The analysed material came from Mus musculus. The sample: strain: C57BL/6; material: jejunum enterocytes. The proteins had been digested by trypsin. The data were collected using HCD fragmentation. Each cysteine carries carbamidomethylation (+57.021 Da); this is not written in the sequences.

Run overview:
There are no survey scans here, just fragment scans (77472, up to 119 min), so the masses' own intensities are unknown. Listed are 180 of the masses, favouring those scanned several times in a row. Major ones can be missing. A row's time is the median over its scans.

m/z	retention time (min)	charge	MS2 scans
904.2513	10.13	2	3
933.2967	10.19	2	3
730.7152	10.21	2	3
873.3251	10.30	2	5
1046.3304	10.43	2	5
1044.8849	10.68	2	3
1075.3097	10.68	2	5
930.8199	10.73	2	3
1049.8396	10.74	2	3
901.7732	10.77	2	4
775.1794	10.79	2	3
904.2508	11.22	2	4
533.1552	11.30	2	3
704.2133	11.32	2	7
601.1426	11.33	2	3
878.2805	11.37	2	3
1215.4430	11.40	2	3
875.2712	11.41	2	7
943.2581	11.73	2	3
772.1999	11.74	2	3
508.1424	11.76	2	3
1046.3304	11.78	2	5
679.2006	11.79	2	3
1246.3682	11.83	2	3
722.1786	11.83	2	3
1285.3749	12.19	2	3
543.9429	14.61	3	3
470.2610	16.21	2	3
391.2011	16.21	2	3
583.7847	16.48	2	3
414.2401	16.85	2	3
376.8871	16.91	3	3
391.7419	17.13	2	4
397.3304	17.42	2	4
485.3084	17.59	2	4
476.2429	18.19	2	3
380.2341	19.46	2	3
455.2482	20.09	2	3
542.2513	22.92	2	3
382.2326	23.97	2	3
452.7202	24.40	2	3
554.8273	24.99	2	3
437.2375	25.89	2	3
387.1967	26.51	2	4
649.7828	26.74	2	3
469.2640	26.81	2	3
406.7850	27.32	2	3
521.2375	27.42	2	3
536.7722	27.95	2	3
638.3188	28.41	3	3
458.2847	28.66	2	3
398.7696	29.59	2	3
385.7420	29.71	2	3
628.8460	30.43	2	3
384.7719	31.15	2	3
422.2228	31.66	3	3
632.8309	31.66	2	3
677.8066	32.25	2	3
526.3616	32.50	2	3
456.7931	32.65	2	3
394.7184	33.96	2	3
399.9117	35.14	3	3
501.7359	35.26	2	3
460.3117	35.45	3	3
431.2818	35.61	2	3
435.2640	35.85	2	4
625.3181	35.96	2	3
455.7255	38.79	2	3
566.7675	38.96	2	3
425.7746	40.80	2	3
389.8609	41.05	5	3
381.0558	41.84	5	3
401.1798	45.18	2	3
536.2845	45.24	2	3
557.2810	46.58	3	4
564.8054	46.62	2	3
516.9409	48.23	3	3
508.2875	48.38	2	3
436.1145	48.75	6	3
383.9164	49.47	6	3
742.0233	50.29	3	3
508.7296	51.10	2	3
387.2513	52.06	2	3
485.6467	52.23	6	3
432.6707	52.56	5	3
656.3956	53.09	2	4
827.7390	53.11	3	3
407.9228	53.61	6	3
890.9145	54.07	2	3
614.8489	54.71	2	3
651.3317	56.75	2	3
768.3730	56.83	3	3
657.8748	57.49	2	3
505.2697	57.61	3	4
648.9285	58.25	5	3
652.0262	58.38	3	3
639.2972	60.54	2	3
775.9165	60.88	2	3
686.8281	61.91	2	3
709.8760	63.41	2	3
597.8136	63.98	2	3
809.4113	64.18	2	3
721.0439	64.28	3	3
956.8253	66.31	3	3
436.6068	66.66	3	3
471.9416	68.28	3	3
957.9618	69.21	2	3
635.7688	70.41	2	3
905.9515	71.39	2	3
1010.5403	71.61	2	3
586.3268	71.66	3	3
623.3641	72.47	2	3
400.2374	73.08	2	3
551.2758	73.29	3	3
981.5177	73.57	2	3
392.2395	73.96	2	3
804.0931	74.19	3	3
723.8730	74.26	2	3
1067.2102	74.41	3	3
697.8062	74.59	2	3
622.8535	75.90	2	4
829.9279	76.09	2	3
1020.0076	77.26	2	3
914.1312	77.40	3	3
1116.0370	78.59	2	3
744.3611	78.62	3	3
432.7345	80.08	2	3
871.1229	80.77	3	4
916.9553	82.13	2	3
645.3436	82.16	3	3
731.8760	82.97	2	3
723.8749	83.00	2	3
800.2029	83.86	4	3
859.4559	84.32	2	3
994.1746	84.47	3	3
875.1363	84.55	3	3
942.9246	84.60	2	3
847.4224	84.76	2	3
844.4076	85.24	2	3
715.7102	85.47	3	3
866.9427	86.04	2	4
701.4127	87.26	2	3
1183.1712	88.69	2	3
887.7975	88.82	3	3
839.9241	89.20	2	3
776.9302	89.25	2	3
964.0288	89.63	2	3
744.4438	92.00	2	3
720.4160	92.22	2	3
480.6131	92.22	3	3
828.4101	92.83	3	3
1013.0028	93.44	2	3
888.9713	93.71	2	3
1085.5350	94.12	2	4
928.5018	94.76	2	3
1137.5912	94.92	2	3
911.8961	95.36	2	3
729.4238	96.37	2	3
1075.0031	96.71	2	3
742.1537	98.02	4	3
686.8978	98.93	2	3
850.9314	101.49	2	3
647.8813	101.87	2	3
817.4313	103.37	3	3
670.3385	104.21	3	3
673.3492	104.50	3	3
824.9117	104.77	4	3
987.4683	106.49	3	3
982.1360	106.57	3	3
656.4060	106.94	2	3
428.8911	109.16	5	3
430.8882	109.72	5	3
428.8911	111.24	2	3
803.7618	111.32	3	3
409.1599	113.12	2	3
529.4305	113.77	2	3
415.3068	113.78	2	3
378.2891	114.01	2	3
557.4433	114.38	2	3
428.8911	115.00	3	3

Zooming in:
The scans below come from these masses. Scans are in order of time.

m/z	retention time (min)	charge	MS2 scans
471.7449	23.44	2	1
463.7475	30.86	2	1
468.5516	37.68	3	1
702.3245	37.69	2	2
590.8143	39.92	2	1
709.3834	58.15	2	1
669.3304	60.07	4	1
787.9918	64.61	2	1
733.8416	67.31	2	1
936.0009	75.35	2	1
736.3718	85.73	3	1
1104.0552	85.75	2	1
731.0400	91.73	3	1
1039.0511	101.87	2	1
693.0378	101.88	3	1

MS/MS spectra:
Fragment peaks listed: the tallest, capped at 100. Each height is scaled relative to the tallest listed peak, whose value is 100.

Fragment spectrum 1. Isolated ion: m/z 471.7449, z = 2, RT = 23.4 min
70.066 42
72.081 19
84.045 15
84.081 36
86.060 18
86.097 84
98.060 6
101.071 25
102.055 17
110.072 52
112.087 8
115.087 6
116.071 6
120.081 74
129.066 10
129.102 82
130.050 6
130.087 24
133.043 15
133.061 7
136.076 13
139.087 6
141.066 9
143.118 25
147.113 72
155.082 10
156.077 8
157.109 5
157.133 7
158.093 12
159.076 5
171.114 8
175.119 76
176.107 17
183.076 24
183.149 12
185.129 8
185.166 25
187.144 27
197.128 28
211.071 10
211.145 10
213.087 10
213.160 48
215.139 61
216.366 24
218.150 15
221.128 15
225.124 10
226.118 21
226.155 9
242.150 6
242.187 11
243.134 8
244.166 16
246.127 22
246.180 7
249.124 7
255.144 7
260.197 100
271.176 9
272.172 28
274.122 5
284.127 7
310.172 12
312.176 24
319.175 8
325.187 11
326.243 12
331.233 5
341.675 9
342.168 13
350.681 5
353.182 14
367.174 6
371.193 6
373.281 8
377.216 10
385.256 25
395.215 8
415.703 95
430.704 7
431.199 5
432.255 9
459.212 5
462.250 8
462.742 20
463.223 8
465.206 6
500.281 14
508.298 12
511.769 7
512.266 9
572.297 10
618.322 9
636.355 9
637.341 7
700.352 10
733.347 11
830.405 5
What each peak is: 175.119 [y1 +R] | 312.176 [y2 +H] | 459.212 [y3 +M[Oxidation]] | 572.297 [y4 +L] | 700.352 [y5 +Q] | 350.681 [y5²⁺] | 243.134 [b2 +EI] | 371.193 [b3 +Q] | 157.109 [y1-H2O] | 158.093 [y1-NH3] | 395.215 [y3-CH4SO] | 508.298 [y4-CH4SO] | 636.355 [y5-CH4SO] | 342.168 [y5-NH3²⁺] | 225.124 [b2-H2O] | 353.182 [b3-H2O] | 102.055 [a1] | 215.139 [a2] | 462.742 [parent-H2O²⁺] | 463.223 [parent-NH3²⁺] | 84.045 [immonium E-H2O] | 86.097 [immonium L/I] | 101.071 [immonium Q] | 110.072 [immonium H] | 112.087 [immonium R-NH3]
Candidate peptides:
  EIQLM[Oxidation]HR	confident, 99%

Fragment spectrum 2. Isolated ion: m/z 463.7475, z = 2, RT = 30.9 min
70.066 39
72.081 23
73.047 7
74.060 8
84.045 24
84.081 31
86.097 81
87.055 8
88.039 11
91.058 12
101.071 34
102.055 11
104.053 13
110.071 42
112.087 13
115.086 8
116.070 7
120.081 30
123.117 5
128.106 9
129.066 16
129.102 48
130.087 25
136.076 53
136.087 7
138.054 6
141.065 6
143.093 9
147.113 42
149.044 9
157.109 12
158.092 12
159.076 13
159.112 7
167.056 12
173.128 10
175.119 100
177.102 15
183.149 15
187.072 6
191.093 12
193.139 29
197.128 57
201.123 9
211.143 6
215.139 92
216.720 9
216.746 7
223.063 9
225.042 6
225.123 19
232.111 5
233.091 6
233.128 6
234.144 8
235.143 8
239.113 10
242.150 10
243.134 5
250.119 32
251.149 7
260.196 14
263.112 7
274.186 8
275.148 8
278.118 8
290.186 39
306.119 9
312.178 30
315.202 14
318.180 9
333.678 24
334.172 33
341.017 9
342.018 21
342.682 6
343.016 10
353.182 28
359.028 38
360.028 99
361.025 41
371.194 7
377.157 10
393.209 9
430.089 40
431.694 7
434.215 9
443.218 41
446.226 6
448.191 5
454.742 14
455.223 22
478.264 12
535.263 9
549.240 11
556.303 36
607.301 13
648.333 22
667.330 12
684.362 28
Against scan 1, the neutral mass is about 15.99 Da lighter. Recurring here: scan 1's b2, b3, y1 and y2. Moved by the same mass, divided by the ion's charge: scan 1's y3 to 443.218, y4 to 556.303, y5 to 684.362, y5²⁺ to 342.682.
What each peak is: 175.119 [y1 +R] | 312.178 [y2 +H] | 443.218 [y3 +M] | 556.303 [y4 +L] | 684.362 [y5 +Q] | 342.682 [y5²⁺] | 243.134 [b2 +EI] | 371.194 [b3 +Q] | 157.109 [y1-H2O] | 158.092 [y1-NH3] | 667.330 [y5-NH3] | 334.172 [y5-NH3²⁺] | 225.123 [b2-H2O] | 353.182 [b3-H2O] | 102.055 [a1] | 215.139 [a2] | 454.742 [parent-H2O²⁺] | 84.045 [immonium E-H2O] | 86.097 [immonium L/I] | 101.071 [immonium Q] | 104.053 [immonium M] | 110.071 [immonium H] | 112.087 [immonium R-NH3]
Candidate peptides:
  EIQLMHR	confident, 99%

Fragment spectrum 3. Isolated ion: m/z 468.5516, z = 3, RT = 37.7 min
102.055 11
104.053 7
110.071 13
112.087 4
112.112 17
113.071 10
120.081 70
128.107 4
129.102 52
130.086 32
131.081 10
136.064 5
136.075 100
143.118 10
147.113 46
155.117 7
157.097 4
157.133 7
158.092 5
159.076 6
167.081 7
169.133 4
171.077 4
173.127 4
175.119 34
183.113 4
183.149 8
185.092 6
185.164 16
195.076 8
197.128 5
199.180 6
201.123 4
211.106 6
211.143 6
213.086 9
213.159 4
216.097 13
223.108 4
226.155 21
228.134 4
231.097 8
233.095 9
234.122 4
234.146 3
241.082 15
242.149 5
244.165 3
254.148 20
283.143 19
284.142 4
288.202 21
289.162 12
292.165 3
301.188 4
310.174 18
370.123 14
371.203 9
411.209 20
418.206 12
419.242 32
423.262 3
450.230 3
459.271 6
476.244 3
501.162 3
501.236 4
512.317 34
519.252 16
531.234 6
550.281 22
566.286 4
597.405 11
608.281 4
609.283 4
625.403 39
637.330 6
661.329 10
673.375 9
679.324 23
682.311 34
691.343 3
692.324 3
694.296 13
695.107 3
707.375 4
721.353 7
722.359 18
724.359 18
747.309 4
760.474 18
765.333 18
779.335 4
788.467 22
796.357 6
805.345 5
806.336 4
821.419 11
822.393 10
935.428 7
What each peak is: 147.113 [y1 +K] | 234.146 [y2 +S] | 371.203 [y3 +H] | 531.234 [y4 +C] | 694.296 [y5 +Y] | 765.333 [y6 +A] | 129.102 [y1-H2O] | 130.086 [y1-NH3] | 283.143 [a2] | 216.097 [internal SAG] | 242.149 [internal AGL] | 110.071 [immonium H] | 120.081 [immonium F] | 136.075 [immonium Y]
Candidate peptides:
  FYSAGLAYCHSK	confident, 99%

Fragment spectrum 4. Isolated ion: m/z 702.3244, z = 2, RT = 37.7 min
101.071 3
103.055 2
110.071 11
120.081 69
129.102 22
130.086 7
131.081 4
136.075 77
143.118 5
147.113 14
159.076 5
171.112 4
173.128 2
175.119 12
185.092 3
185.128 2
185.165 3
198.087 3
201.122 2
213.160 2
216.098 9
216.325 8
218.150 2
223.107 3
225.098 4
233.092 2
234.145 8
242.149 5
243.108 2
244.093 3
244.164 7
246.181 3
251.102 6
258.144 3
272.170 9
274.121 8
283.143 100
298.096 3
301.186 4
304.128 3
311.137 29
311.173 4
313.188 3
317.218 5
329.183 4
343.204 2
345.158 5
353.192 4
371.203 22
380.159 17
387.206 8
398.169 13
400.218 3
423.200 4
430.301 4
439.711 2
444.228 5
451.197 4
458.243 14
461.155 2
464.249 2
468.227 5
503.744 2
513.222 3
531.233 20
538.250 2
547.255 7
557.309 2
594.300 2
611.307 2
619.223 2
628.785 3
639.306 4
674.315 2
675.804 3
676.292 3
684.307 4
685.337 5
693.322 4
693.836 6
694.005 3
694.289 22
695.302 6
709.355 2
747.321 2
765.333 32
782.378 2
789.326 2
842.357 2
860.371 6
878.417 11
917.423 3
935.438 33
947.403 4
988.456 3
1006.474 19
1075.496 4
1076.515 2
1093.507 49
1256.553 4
The same neutral mass as scan 3, at another charge and at about the same time. Recurring here: scan 3's y1, y2, y3, y4, y5 and y6.
What each peak is: 147.113 [y1 +K] | 234.145 [y2 +S] | 371.203 [y3 +H] | 531.233 [y4 +C] | 694.289 [y5 +Y] | 765.333 [y6 +A] | 878.417 [y7 +L] | 439.711 [y7²⁺] | 935.438 [y8 +G] | 468.227 [y8²⁺] | 1006.474 [y9 +A] | 503.744 [y9²⁺] | 1093.507 [y10 +S] | 547.255 [y10²⁺] | 628.785 [y11²⁺ +Y] | 311.137 [b2 +FY] | 398.169 [b3 +S] | 639.306 [b6 +AGL] | 129.102 [y1-H2O] | 130.086 [y1-NH3] | 353.192 [y3-H2O] | 513.222 [y4-H2O] | 676.292 [y5-H2O] | 747.321 [y6-H2O] | 917.423 [y8-H2O] | 988.456 [y9-H2O] | 1075.496 [y10-H2O] | 538.250 [y10-H2O²⁺] | 380.159 [b3-H2O] | 451.197 [b4-H2O] | 283.143 [a2] | 693.322 [parent-H2O²⁺] | 131.081 [internal SA-CO] | 143.118 [internal GL-CO] | 159.076 [internal SA] | 171.112 [internal GL] | 185.128 [internal LA] | 198.087 [internal SAG-H2O] | 216.098 [internal SAG] | 223.107 [internal YS-CO] | 225.098 [internal HS] | 233.092 [internal YS-H2O] | 242.149 [internal AGL] | 251.102 [internal YS] | 298.096 [internal CH] | 313.188 [internal AGLA] | 329.183 [internal SAGL] | 461.155 [internal YCH] | 110.071 [immonium H] | 120.081 [immonium F] | 136.075 [immonium Y]
Candidate peptides:
  FYSAGLAYCHSK	confident, 99%

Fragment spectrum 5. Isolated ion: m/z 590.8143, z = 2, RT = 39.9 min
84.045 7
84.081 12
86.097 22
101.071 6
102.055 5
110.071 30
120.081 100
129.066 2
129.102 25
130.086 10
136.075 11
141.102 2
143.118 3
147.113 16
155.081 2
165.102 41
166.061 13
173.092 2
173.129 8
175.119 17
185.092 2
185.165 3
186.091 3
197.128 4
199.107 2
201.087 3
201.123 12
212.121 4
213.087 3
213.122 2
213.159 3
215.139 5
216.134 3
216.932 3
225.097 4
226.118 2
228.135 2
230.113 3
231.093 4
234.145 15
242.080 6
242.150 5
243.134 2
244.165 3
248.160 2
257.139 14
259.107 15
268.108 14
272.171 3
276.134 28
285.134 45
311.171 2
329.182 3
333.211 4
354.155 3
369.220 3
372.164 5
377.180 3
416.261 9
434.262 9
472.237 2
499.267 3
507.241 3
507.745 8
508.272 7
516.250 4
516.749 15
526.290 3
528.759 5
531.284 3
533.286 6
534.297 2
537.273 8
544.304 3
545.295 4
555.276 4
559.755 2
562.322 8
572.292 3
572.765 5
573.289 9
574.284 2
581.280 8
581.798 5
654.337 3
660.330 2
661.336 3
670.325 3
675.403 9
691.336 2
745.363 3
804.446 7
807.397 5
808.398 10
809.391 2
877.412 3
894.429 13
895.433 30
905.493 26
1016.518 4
What each peak is: 147.113 [y1 +K] | 234.145 [y2 +S] | 333.211 [y3 +V] | 434.262 [y4 +T] | 562.322 [y5 +Q] | 675.403 [y6 +I] | 804.446 [y7 +E] | 905.493 [y8 +T] | 276.134 [b2 +FQ] | 377.180 [b3 +T] | 129.102 [y1-H2O] | 130.086 [y1-NH3] | 216.134 [y2-H2O] | 544.304 [y5-H2O] | 545.295 [y5-NH3] | 508.272 [y9-H2O²⁺] | 259.107 [b2-NH3] | 311.171 [internal QTV-H2O] | 329.182 [internal QTV] | 472.237 [internal QTEI] | 84.045 [immonium E-H2O] | 84.081 [immonium K-NH3] | 86.097 [immonium L/I] | 101.071 [immonium Q] | 102.055 [immonium E] | 120.081 [immonium F]
Candidate peptides:
  FQTEIQTVSK	confident, 99%

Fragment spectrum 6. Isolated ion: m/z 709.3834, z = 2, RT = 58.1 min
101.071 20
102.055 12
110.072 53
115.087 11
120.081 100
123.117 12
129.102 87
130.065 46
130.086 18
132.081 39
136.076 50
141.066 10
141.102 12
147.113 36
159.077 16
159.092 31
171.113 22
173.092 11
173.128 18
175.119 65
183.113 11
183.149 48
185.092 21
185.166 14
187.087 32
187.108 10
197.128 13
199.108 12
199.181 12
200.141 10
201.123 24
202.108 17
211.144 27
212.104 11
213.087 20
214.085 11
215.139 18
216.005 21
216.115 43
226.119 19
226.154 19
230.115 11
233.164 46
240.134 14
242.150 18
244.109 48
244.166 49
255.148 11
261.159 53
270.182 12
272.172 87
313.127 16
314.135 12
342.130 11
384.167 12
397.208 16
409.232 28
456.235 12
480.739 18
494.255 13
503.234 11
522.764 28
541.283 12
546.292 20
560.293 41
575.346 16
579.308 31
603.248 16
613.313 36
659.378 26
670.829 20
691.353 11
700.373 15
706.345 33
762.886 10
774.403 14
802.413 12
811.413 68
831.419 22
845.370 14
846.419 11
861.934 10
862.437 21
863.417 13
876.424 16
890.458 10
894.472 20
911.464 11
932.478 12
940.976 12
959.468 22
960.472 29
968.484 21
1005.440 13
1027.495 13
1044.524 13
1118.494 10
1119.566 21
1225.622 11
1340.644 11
What each peak is: 175.119 [y1 +R] | 575.346 [y4 +PFR] | 890.458 [y7 +EGE] | 494.255 [y8²⁺ +P] | 1044.524 [y9 +G] | 522.764 [y9²⁺] | 579.308 [y10²⁺ +I] | 261.159 [b2 +FL] | 1027.495 [y9-NH3] | 1225.622 [b11-H2O] | 613.313 [b11-H2O²⁺] | 233.164 [a2] | 700.373 [parent-H2O²⁺] | 102.055 [immonium E] | 120.081 [immonium F]
Candidate peptides:
  FLIGPEGEPFRR	confident, 99%

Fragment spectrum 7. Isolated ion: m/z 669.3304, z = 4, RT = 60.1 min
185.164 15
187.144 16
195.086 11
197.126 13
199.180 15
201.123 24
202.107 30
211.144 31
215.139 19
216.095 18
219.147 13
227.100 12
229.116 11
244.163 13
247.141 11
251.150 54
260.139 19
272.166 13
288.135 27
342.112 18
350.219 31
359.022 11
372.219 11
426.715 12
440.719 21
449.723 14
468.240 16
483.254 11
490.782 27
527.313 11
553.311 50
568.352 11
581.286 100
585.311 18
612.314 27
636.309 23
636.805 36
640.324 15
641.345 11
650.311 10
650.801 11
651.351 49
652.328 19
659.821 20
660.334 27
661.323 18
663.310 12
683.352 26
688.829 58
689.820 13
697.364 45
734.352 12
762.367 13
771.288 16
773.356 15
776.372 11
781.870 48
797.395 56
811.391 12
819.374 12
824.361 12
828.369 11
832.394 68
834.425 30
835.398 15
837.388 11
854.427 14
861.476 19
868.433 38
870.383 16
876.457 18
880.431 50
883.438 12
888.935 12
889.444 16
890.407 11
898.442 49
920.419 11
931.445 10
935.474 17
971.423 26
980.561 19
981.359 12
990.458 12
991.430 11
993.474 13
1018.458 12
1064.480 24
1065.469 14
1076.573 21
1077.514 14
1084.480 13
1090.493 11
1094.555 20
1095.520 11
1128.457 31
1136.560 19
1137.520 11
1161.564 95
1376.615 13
What each peak is: 553.311 [y5] | 697.364 [y7 +GS] | 834.425 [y8 +H] | 935.474 [y9 +T] | 468.240 [y9²⁺] | 1161.564 [y11 +PE] | 581.286 [y11²⁺] | 688.829 [y13²⁺ +SQ] | 781.870 [y14²⁺ +W] | 832.394 [y15²⁺ +T] | 888.935 [y16²⁺ +L] | 251.150 [b2 +LH] | 350.219 [b3 +V] | 612.314 [b5 +FD] | 683.352 [b6 +A] | 797.395 [b7 +N] | 898.442 [b8 +T] | 449.723 [b8²⁺] | 636.309 [y12-H2O²⁺] | 636.805 [y12-NH3²⁺] | 773.356 [y14-NH3²⁺] | 880.431 [b8-H2O] | 440.719 [b8-H2O²⁺] | 1094.555 [b10-H2O] | 187.144 [internal TL-CO] | 195.086 [internal HG] | 215.139 [internal TL] | 260.139 [internal TW-CO] | 288.135 [internal TW] | 889.444 [y16²⁺ isotope]
Candidate peptides:
  LHVFDANTLTWSQPETHGSPPSPR	confident, 99%

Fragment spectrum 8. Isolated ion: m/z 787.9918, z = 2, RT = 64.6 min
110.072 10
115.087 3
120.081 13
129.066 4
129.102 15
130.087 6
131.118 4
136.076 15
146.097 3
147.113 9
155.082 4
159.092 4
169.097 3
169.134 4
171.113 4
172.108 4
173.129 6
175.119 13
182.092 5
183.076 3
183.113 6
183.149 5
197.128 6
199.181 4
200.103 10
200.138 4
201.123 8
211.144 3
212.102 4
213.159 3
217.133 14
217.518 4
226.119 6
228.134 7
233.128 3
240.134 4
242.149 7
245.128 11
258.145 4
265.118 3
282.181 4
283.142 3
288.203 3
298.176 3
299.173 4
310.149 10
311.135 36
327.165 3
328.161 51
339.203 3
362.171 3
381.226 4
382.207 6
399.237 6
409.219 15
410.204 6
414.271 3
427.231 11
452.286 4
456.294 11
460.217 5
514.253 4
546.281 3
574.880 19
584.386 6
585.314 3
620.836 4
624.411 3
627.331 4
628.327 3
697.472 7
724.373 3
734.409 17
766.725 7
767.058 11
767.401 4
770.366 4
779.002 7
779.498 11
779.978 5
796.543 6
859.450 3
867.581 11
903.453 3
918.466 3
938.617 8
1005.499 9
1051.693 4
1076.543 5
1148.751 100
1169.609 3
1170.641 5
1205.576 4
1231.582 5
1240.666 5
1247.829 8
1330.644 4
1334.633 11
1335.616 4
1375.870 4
What each peak is: 175.119 [y1 +R] | 456.294 [y4 +PLA] | 584.386 [y5 +K] | 697.472 [y6 +I] | 796.543 [y7 +V] | 867.581 [y8 +A] | 938.617 [y9 +A] | 1051.693 [y10 +L] | 1148.751 [y11 +P] | 574.880 [y11²⁺] | 1247.829 [y12 +V] | 624.411 [y12²⁺] | 1375.870 [y13 +Q] | 200.103 [b2 +QA] | 328.161 [b3 +Q] | 427.231 [b4 +V] | 182.092 [b2-H2O] | 183.076 [b2-NH3] | 310.149 [b3-H2O] | 311.135 [b3-NH3] | 409.219 [b4-H2O] | 410.204 [b4-NH3] | 172.108 [a2] | 399.237 [a4] | 169.134 [internal VP-CO] | 171.113 [internal AV] | 183.149 [internal PL-CO] | 197.128 [internal VP] | 200.138 [internal QV-CO] | 211.144 [internal PL] | 213.159 [internal VI] | 228.134 [internal QV] | 242.149 [internal AAV] | 282.181 [internal PLA] | 299.173 [internal AQV] | 452.286 [internal PLAAV]
Candidate peptides:
  QAQVPLAAVIKPLAR	confident, 99%

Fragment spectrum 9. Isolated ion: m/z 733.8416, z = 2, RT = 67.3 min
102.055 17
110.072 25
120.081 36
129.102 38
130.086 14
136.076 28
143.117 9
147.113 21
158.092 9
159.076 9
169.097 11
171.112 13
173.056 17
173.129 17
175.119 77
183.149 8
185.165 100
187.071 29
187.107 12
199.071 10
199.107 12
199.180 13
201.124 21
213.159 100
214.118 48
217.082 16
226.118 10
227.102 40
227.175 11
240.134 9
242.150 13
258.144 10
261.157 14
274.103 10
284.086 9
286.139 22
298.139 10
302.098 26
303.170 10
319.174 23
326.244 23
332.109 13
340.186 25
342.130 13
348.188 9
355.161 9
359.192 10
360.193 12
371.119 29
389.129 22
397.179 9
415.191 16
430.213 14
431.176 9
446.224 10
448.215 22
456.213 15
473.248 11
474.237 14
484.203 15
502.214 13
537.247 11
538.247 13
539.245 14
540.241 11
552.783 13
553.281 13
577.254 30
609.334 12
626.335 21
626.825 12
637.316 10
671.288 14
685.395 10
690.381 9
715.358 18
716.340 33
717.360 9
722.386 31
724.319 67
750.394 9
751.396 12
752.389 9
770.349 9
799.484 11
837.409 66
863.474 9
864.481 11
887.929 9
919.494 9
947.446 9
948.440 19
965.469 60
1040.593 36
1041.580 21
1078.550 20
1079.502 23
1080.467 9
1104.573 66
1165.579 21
What each peak is: 175.119 [y1 +R] | 319.174 [y3 +GS] | 448.215 [y4 +E] | 577.254 [y5 +E] | 724.319 [y6 +F] | 837.409 [y7 +L] | 965.469 [y8 +Q] | 1078.550 [y9 +L] | 1165.579 [y10 +S] | 173.056 [b2 +DG] | 302.098 [b3 +E] | 389.129 [b4 +S] | 502.214 [b5 +L] | 158.092 [y1-NH3] | 948.440 [y8-NH3] | 474.237 [y8-H2O²⁺] | 284.086 [b3-H2O] | 371.119 [b4-H2O] | 484.203 [b5-H2O] | 274.103 [a3] | 102.055 [immonium E] | 120.081 [immonium F]
Candidate peptides:
  DGESLQLFEEGSR	confident, 99%

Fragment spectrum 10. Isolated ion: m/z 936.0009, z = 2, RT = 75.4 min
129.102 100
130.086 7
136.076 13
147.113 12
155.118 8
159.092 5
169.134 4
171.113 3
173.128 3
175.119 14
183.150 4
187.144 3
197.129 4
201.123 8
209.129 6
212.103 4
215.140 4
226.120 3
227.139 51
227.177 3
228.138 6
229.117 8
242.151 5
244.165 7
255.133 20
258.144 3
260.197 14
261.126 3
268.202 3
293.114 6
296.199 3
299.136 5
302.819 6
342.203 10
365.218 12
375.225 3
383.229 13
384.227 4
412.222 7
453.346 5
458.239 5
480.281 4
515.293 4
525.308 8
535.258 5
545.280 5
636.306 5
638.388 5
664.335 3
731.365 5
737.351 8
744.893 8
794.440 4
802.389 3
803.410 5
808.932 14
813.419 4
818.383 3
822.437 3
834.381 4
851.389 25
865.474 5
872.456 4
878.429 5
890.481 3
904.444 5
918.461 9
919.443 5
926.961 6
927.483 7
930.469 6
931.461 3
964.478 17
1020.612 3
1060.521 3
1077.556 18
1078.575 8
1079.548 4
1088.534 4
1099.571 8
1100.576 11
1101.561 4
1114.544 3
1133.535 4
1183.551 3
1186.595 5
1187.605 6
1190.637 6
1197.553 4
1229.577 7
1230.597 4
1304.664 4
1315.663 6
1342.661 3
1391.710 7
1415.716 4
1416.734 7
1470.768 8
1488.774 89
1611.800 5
What each peak is: 147.113 [y1 +K] | 260.197 [y2 +L] | 375.225 [y3 +D] | 535.258 [y4 +C] | 636.306 [y5 +T] | 737.351 [y6 +T] | 851.389 [y7 +N] | 964.478 [y8 +L] | 1077.556 [y9 +L] | 1190.637 [y10 +L] | 1304.664 [y11 +N] | 1391.710 [y12 +S] | 1488.774 [y13 +P] | 744.893 [y13²⁺] | 808.932 [y14²⁺ +K] | 865.474 [y15²⁺ +L] | 255.133 [b2 +[Delta:H(2)C(2)]-DL] | 383.229 [b3 +K] | 480.281 [b4 +P] | 794.440 [b7 +SNL] | 1020.612 [b9 +LL] | 1611.800 [b14] | 129.102 [y1-H2O] | 130.086 [y1-NH3] | 834.381 [y7-NH3] | 1060.521 [y9-NH3] | 1470.768 [y13-H2O] | 365.218 [b3-H2O] | 664.335 [b6-NH3] | 890.481 [b8-NH3] | 227.139 [a2] | 927.483 [parent-NH3²⁺] | 201.123 [internal DL-CO] | 227.177 [internal LL] | 229.117 [internal DL] | 299.136 [internal PSN] | 412.222 [internal PSNL] | 638.388 [internal PSNLLL]
Candidate peptides:
  [Delta:H(2)C(2)]-DLKPSNLLLNTTCDLK	tentative, 45%
  [Delta:H(2)C(2)]-DLKPSNLLINTTCDLK	tentative, 45%
The sequence fits with Ile and with Leu.

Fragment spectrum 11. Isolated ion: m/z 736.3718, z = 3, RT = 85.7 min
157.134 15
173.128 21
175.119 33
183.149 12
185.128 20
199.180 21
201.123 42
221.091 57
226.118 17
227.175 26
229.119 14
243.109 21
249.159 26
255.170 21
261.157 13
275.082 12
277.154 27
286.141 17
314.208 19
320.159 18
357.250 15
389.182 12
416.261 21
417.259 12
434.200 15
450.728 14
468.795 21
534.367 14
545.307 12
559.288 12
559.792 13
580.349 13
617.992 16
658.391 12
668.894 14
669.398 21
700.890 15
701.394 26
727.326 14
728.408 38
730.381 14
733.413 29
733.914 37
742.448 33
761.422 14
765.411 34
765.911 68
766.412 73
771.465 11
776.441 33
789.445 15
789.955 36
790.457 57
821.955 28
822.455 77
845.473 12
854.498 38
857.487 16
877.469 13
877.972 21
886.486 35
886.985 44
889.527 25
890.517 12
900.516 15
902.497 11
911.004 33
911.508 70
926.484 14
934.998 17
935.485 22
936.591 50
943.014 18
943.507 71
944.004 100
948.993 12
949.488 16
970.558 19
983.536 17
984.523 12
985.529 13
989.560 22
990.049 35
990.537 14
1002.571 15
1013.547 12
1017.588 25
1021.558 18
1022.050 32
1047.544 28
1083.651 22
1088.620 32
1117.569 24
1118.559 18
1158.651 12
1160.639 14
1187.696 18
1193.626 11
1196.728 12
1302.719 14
What each peak is: 357.250 [y3 +PLK] | 936.591 [y8] | 468.795 [y8²⁺] | 1083.651 [y9 +F] | 275.082 [b2 +CN] | 727.326 [b7] | 730.381 [parent-H2O³⁺]
Candidate peptides:
  CNPVQGAM[Oxidation]YSFPQIQLPLK	fairly confident, 90%

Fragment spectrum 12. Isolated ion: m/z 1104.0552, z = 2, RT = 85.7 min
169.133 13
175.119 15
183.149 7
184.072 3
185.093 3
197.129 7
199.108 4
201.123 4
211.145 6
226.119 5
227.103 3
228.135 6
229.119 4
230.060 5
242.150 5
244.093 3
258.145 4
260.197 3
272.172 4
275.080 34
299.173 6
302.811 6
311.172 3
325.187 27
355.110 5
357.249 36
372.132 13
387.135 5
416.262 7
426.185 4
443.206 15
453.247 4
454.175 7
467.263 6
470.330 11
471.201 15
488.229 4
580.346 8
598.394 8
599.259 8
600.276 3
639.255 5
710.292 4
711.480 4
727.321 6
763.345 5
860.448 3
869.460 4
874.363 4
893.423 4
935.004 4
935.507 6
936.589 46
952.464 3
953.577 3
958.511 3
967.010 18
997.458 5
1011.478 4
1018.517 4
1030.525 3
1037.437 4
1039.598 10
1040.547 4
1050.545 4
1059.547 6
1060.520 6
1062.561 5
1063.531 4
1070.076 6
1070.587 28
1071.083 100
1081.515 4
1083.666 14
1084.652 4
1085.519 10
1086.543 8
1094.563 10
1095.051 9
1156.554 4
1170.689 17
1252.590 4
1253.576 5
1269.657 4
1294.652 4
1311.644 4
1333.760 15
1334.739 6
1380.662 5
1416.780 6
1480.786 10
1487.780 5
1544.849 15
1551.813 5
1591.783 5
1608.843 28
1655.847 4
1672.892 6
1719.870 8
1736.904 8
Same neutral mass as scan 11, in a different charge state and at about the same time. Recurring here: that scan's b2, b7, y3, y8 and y9.
What each peak is: 260.197 [y2 +LK] | 357.249 [y3 +P] | 470.330 [y4 +L] | 598.394 [y5 +Q] | 711.480 [y6 +I] | 936.589 [y8 +PQ] | 1083.666 [y9 +F] | 1170.689 [y10 +S] | 1333.760 [y11 +Y] | 1480.786 [y12 +M[Oxidation]] | 1551.813 [y13 +A] | 1608.843 [y14 +G] | 1736.904 [y15 +Q] | 967.010 [y17²⁺ +PV] | 275.080 [b2 +CN] | 372.132 [b3 +P] | 471.201 [b4 +V] | 599.259 [b5 +Q] | 727.321 [b7 +GA] | 874.363 [b8 +M[Oxidation]] | 1416.780 [y12-CH4SO] | 1544.849 [y14-CH4SO] | 1719.870 [y15-NH3] | 860.448 [y15-NH3²⁺] | 958.511 [y17-NH3²⁺] | 355.110 [b3-NH3] | 454.175 [b4-NH3] | 639.255 [b6-NH3] | 710.292 [b7-NH3] | 443.206 [a4] | 1095.051 [parent-H2O²⁺] | 311.172 [internal NPV] | 325.187 [internal PVQ] | 453.247 [internal PVQGA] | 467.263 [internal PQIQ] | 580.346 [internal PQIQL] | 600.276 [internal PVQGAM[Oxidation]]
Candidate peptides:
  CNPVQGAM[Oxidation]YSFPQIQLPLK	confident, 99%

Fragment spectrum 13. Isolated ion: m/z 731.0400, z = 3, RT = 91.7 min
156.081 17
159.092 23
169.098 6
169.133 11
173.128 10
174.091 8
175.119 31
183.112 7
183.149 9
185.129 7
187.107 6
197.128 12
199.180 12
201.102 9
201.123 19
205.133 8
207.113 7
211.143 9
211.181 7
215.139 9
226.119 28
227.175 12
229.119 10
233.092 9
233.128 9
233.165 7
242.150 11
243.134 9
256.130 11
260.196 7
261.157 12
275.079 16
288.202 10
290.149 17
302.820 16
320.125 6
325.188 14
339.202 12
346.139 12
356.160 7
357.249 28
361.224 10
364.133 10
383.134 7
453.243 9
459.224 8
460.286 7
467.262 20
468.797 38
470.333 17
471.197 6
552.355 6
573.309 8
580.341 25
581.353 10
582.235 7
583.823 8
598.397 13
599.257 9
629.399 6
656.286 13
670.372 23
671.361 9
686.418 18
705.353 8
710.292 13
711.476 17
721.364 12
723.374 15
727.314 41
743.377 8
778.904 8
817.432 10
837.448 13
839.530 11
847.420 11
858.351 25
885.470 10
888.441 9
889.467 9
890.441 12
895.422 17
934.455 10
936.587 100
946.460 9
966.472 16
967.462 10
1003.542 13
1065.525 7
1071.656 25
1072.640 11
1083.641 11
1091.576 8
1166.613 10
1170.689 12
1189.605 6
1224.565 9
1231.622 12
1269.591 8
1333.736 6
Against scan 11, this peptide measures about 16.00 Da lighter. Shared peaks include scan 11's b2, b7, y3, y8, y8²⁺ and y9.
What each peak is: 260.196 [y2 +LK] | 357.249 [y3 +P] | 470.333 [y4 +L] | 598.397 [y5 +Q] | 711.476 [y6 +I] | 839.530 [y7 +Q] | 936.587 [y8 +P] | 468.797 [y8²⁺] | 1083.641 [y9 +F] | 1170.689 [y10 +S] | 1333.736 [y11 +Y] | 275.079 [b2 +CN] | 471.197 [b4 +PV] | 599.257 [b5 +Q] | 656.286 [b6 +G] | 727.314 [b7 +A] | 858.351 [b8 +M] | 460.286 [y8-NH3²⁺] | 582.235 [b5-NH3] | 710.292 [b7-NH3] | 325.188 [internal PVQ] | 339.202 [internal PQI] | 453.243 [internal PVQGA] | 467.262 [internal PQIQ] | 580.341 [internal PQIQL]
Candidate peptides:
  CNPVQGAMYSFPQIQLPLK	confident, 99%

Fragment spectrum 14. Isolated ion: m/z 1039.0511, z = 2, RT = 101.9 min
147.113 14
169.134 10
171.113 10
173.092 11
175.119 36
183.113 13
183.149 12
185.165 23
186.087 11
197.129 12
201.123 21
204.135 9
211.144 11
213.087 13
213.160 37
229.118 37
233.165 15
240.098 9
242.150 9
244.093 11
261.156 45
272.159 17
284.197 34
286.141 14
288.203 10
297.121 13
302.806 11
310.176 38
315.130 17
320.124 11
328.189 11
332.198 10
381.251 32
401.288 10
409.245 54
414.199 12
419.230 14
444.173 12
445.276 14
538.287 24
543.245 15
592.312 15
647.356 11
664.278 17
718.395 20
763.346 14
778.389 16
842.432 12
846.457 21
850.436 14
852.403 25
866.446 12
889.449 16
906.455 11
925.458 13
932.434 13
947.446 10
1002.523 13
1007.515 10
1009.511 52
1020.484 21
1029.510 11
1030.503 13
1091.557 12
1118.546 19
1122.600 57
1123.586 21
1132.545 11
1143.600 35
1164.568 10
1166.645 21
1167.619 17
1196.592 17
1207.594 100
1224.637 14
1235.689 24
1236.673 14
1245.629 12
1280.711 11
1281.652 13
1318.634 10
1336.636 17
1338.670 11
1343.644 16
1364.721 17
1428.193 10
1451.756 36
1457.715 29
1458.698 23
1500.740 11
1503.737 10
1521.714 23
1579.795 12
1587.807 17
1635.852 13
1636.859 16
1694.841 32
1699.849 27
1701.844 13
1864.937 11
What each peak is: 175.119 [y1 +R] | 288.203 [y2 +I] | 401.288 [y3 +I] | 647.356 [y5 +MD] | 718.395 [y6 +A] | 846.457 [y7 +Q] | 1009.511 [y8 +Y] | 1122.600 [y9 +L] | 1235.689 [y10 +I] | 1364.721 [y11 +E] | 1451.756 [y12 +S] | 1694.841 [y14 +DQ] | 1864.937 [y16 +AV] | 213.160 [b2 +VI] | 284.197 [b3 +A] | 842.432 [b8] | 185.165 [a2] | 286.141 [internal AVD] | 414.199 [internal AVDQ]
Candidate peptides:
  VIAVDQSEILYQAMDIIR	confident, 99%
Apparently also in the isolation window: QVVVEGQEPANFWM[Oxidation]ALGGK (2+, m/z 1038.52): 147.113 [y1] | 204.135 [y2] | 261.156 [y3] | 445.276 [y5] | 592.312 [y6] | 778.389 [y7] | 925.458 [y8] | 1207.594 [y11] | 1336.636 [y12] | 1521.714 [y14]

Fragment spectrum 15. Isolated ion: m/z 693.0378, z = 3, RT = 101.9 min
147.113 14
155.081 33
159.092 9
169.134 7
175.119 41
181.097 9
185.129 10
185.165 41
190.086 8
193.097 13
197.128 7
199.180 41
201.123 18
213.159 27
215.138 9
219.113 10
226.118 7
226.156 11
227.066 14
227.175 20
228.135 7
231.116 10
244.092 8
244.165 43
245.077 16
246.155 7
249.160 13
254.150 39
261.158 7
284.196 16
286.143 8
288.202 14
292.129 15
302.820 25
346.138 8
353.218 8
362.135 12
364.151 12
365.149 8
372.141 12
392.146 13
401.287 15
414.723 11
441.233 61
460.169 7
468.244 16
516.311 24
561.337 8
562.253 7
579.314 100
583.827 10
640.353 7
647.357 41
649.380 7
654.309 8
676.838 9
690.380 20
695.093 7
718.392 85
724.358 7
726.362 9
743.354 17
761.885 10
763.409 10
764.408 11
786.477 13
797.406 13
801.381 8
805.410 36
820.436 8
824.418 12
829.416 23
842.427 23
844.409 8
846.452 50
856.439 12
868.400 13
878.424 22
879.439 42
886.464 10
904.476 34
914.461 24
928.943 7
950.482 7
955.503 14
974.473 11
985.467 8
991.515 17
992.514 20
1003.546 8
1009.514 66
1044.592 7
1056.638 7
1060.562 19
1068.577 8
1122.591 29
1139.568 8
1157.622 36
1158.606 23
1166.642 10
Same neutral mass as scan 14, in a different charge state and at about the same time. Shared peaks include that scan's y1, y2, y3, y5, y6, y7, y8 and y9.
What each peak is: 175.119 [y1 +R] | 288.202 [y2 +I] | 401.287 [y3 +I] | 516.311 [y4 +D] | 647.357 [y5 +M] | 718.392 [y6 +A] | 846.452 [y7 +Q] | 1009.514 [y8 +Y] | 1122.591 [y9 +L] | 213.159 [b2 +VI] | 284.196 [b3 +A] | 842.427 [b8] | 955.503 [b9 +I] | 1068.577 [b10 +L] | 829.416 [y7-NH3] | 414.723 [y7-H2O²⁺] | 991.515 [y8-H2O] | 824.418 [b8-H2O] | 185.165 [a2] | 460.169 [internal DQSE] | 992.514 [y8-H2O isotope]
Candidate peptides:
  VIAVDQSEILYQAMDIIR	confident, 99%
Apparently also in the isolation window: IIPGVVDGEFLPK (2+, m/z 692.40): 147.113 [y1] | 227.175 [b2] | 244.165 [y2] | 690.380 [y6] | 805.410 [y7] | 904.476 [y8] | 1003.546 [y9] | 1060.562 [y10] | 1157.622 [y11]

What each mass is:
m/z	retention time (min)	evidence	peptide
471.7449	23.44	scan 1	EIQLM[Oxidation]HR
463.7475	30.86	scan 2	EIQLMHR
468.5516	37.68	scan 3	FYSAGLAYCHSK
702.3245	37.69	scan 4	FYSAGLAYCHSK
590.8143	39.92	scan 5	FQTEIQTVSK
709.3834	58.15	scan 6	FLIGPEGEPFRR
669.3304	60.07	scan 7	LHVFDANTLTWSQPETHGSPPSPR
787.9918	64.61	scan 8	QAQVPLAAVIKPLAR
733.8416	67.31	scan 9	DGESLQLFEEGSR
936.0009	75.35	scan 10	[Delta:H(2)C(2)]-DLKPSNLLLNTTCDLK (I or L uncertain)
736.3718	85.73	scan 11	CNPVQGAM[Oxidation]YSFPQIQLPLK
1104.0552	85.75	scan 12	CNPVQGAM[Oxidation]YSFPQIQLPLK
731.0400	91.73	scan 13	CNPVQGAMYSFPQIQLPLK
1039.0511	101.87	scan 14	VIAVDQSEILYQAMDIIR
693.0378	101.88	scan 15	VIAVDQSEILYQAMDIIR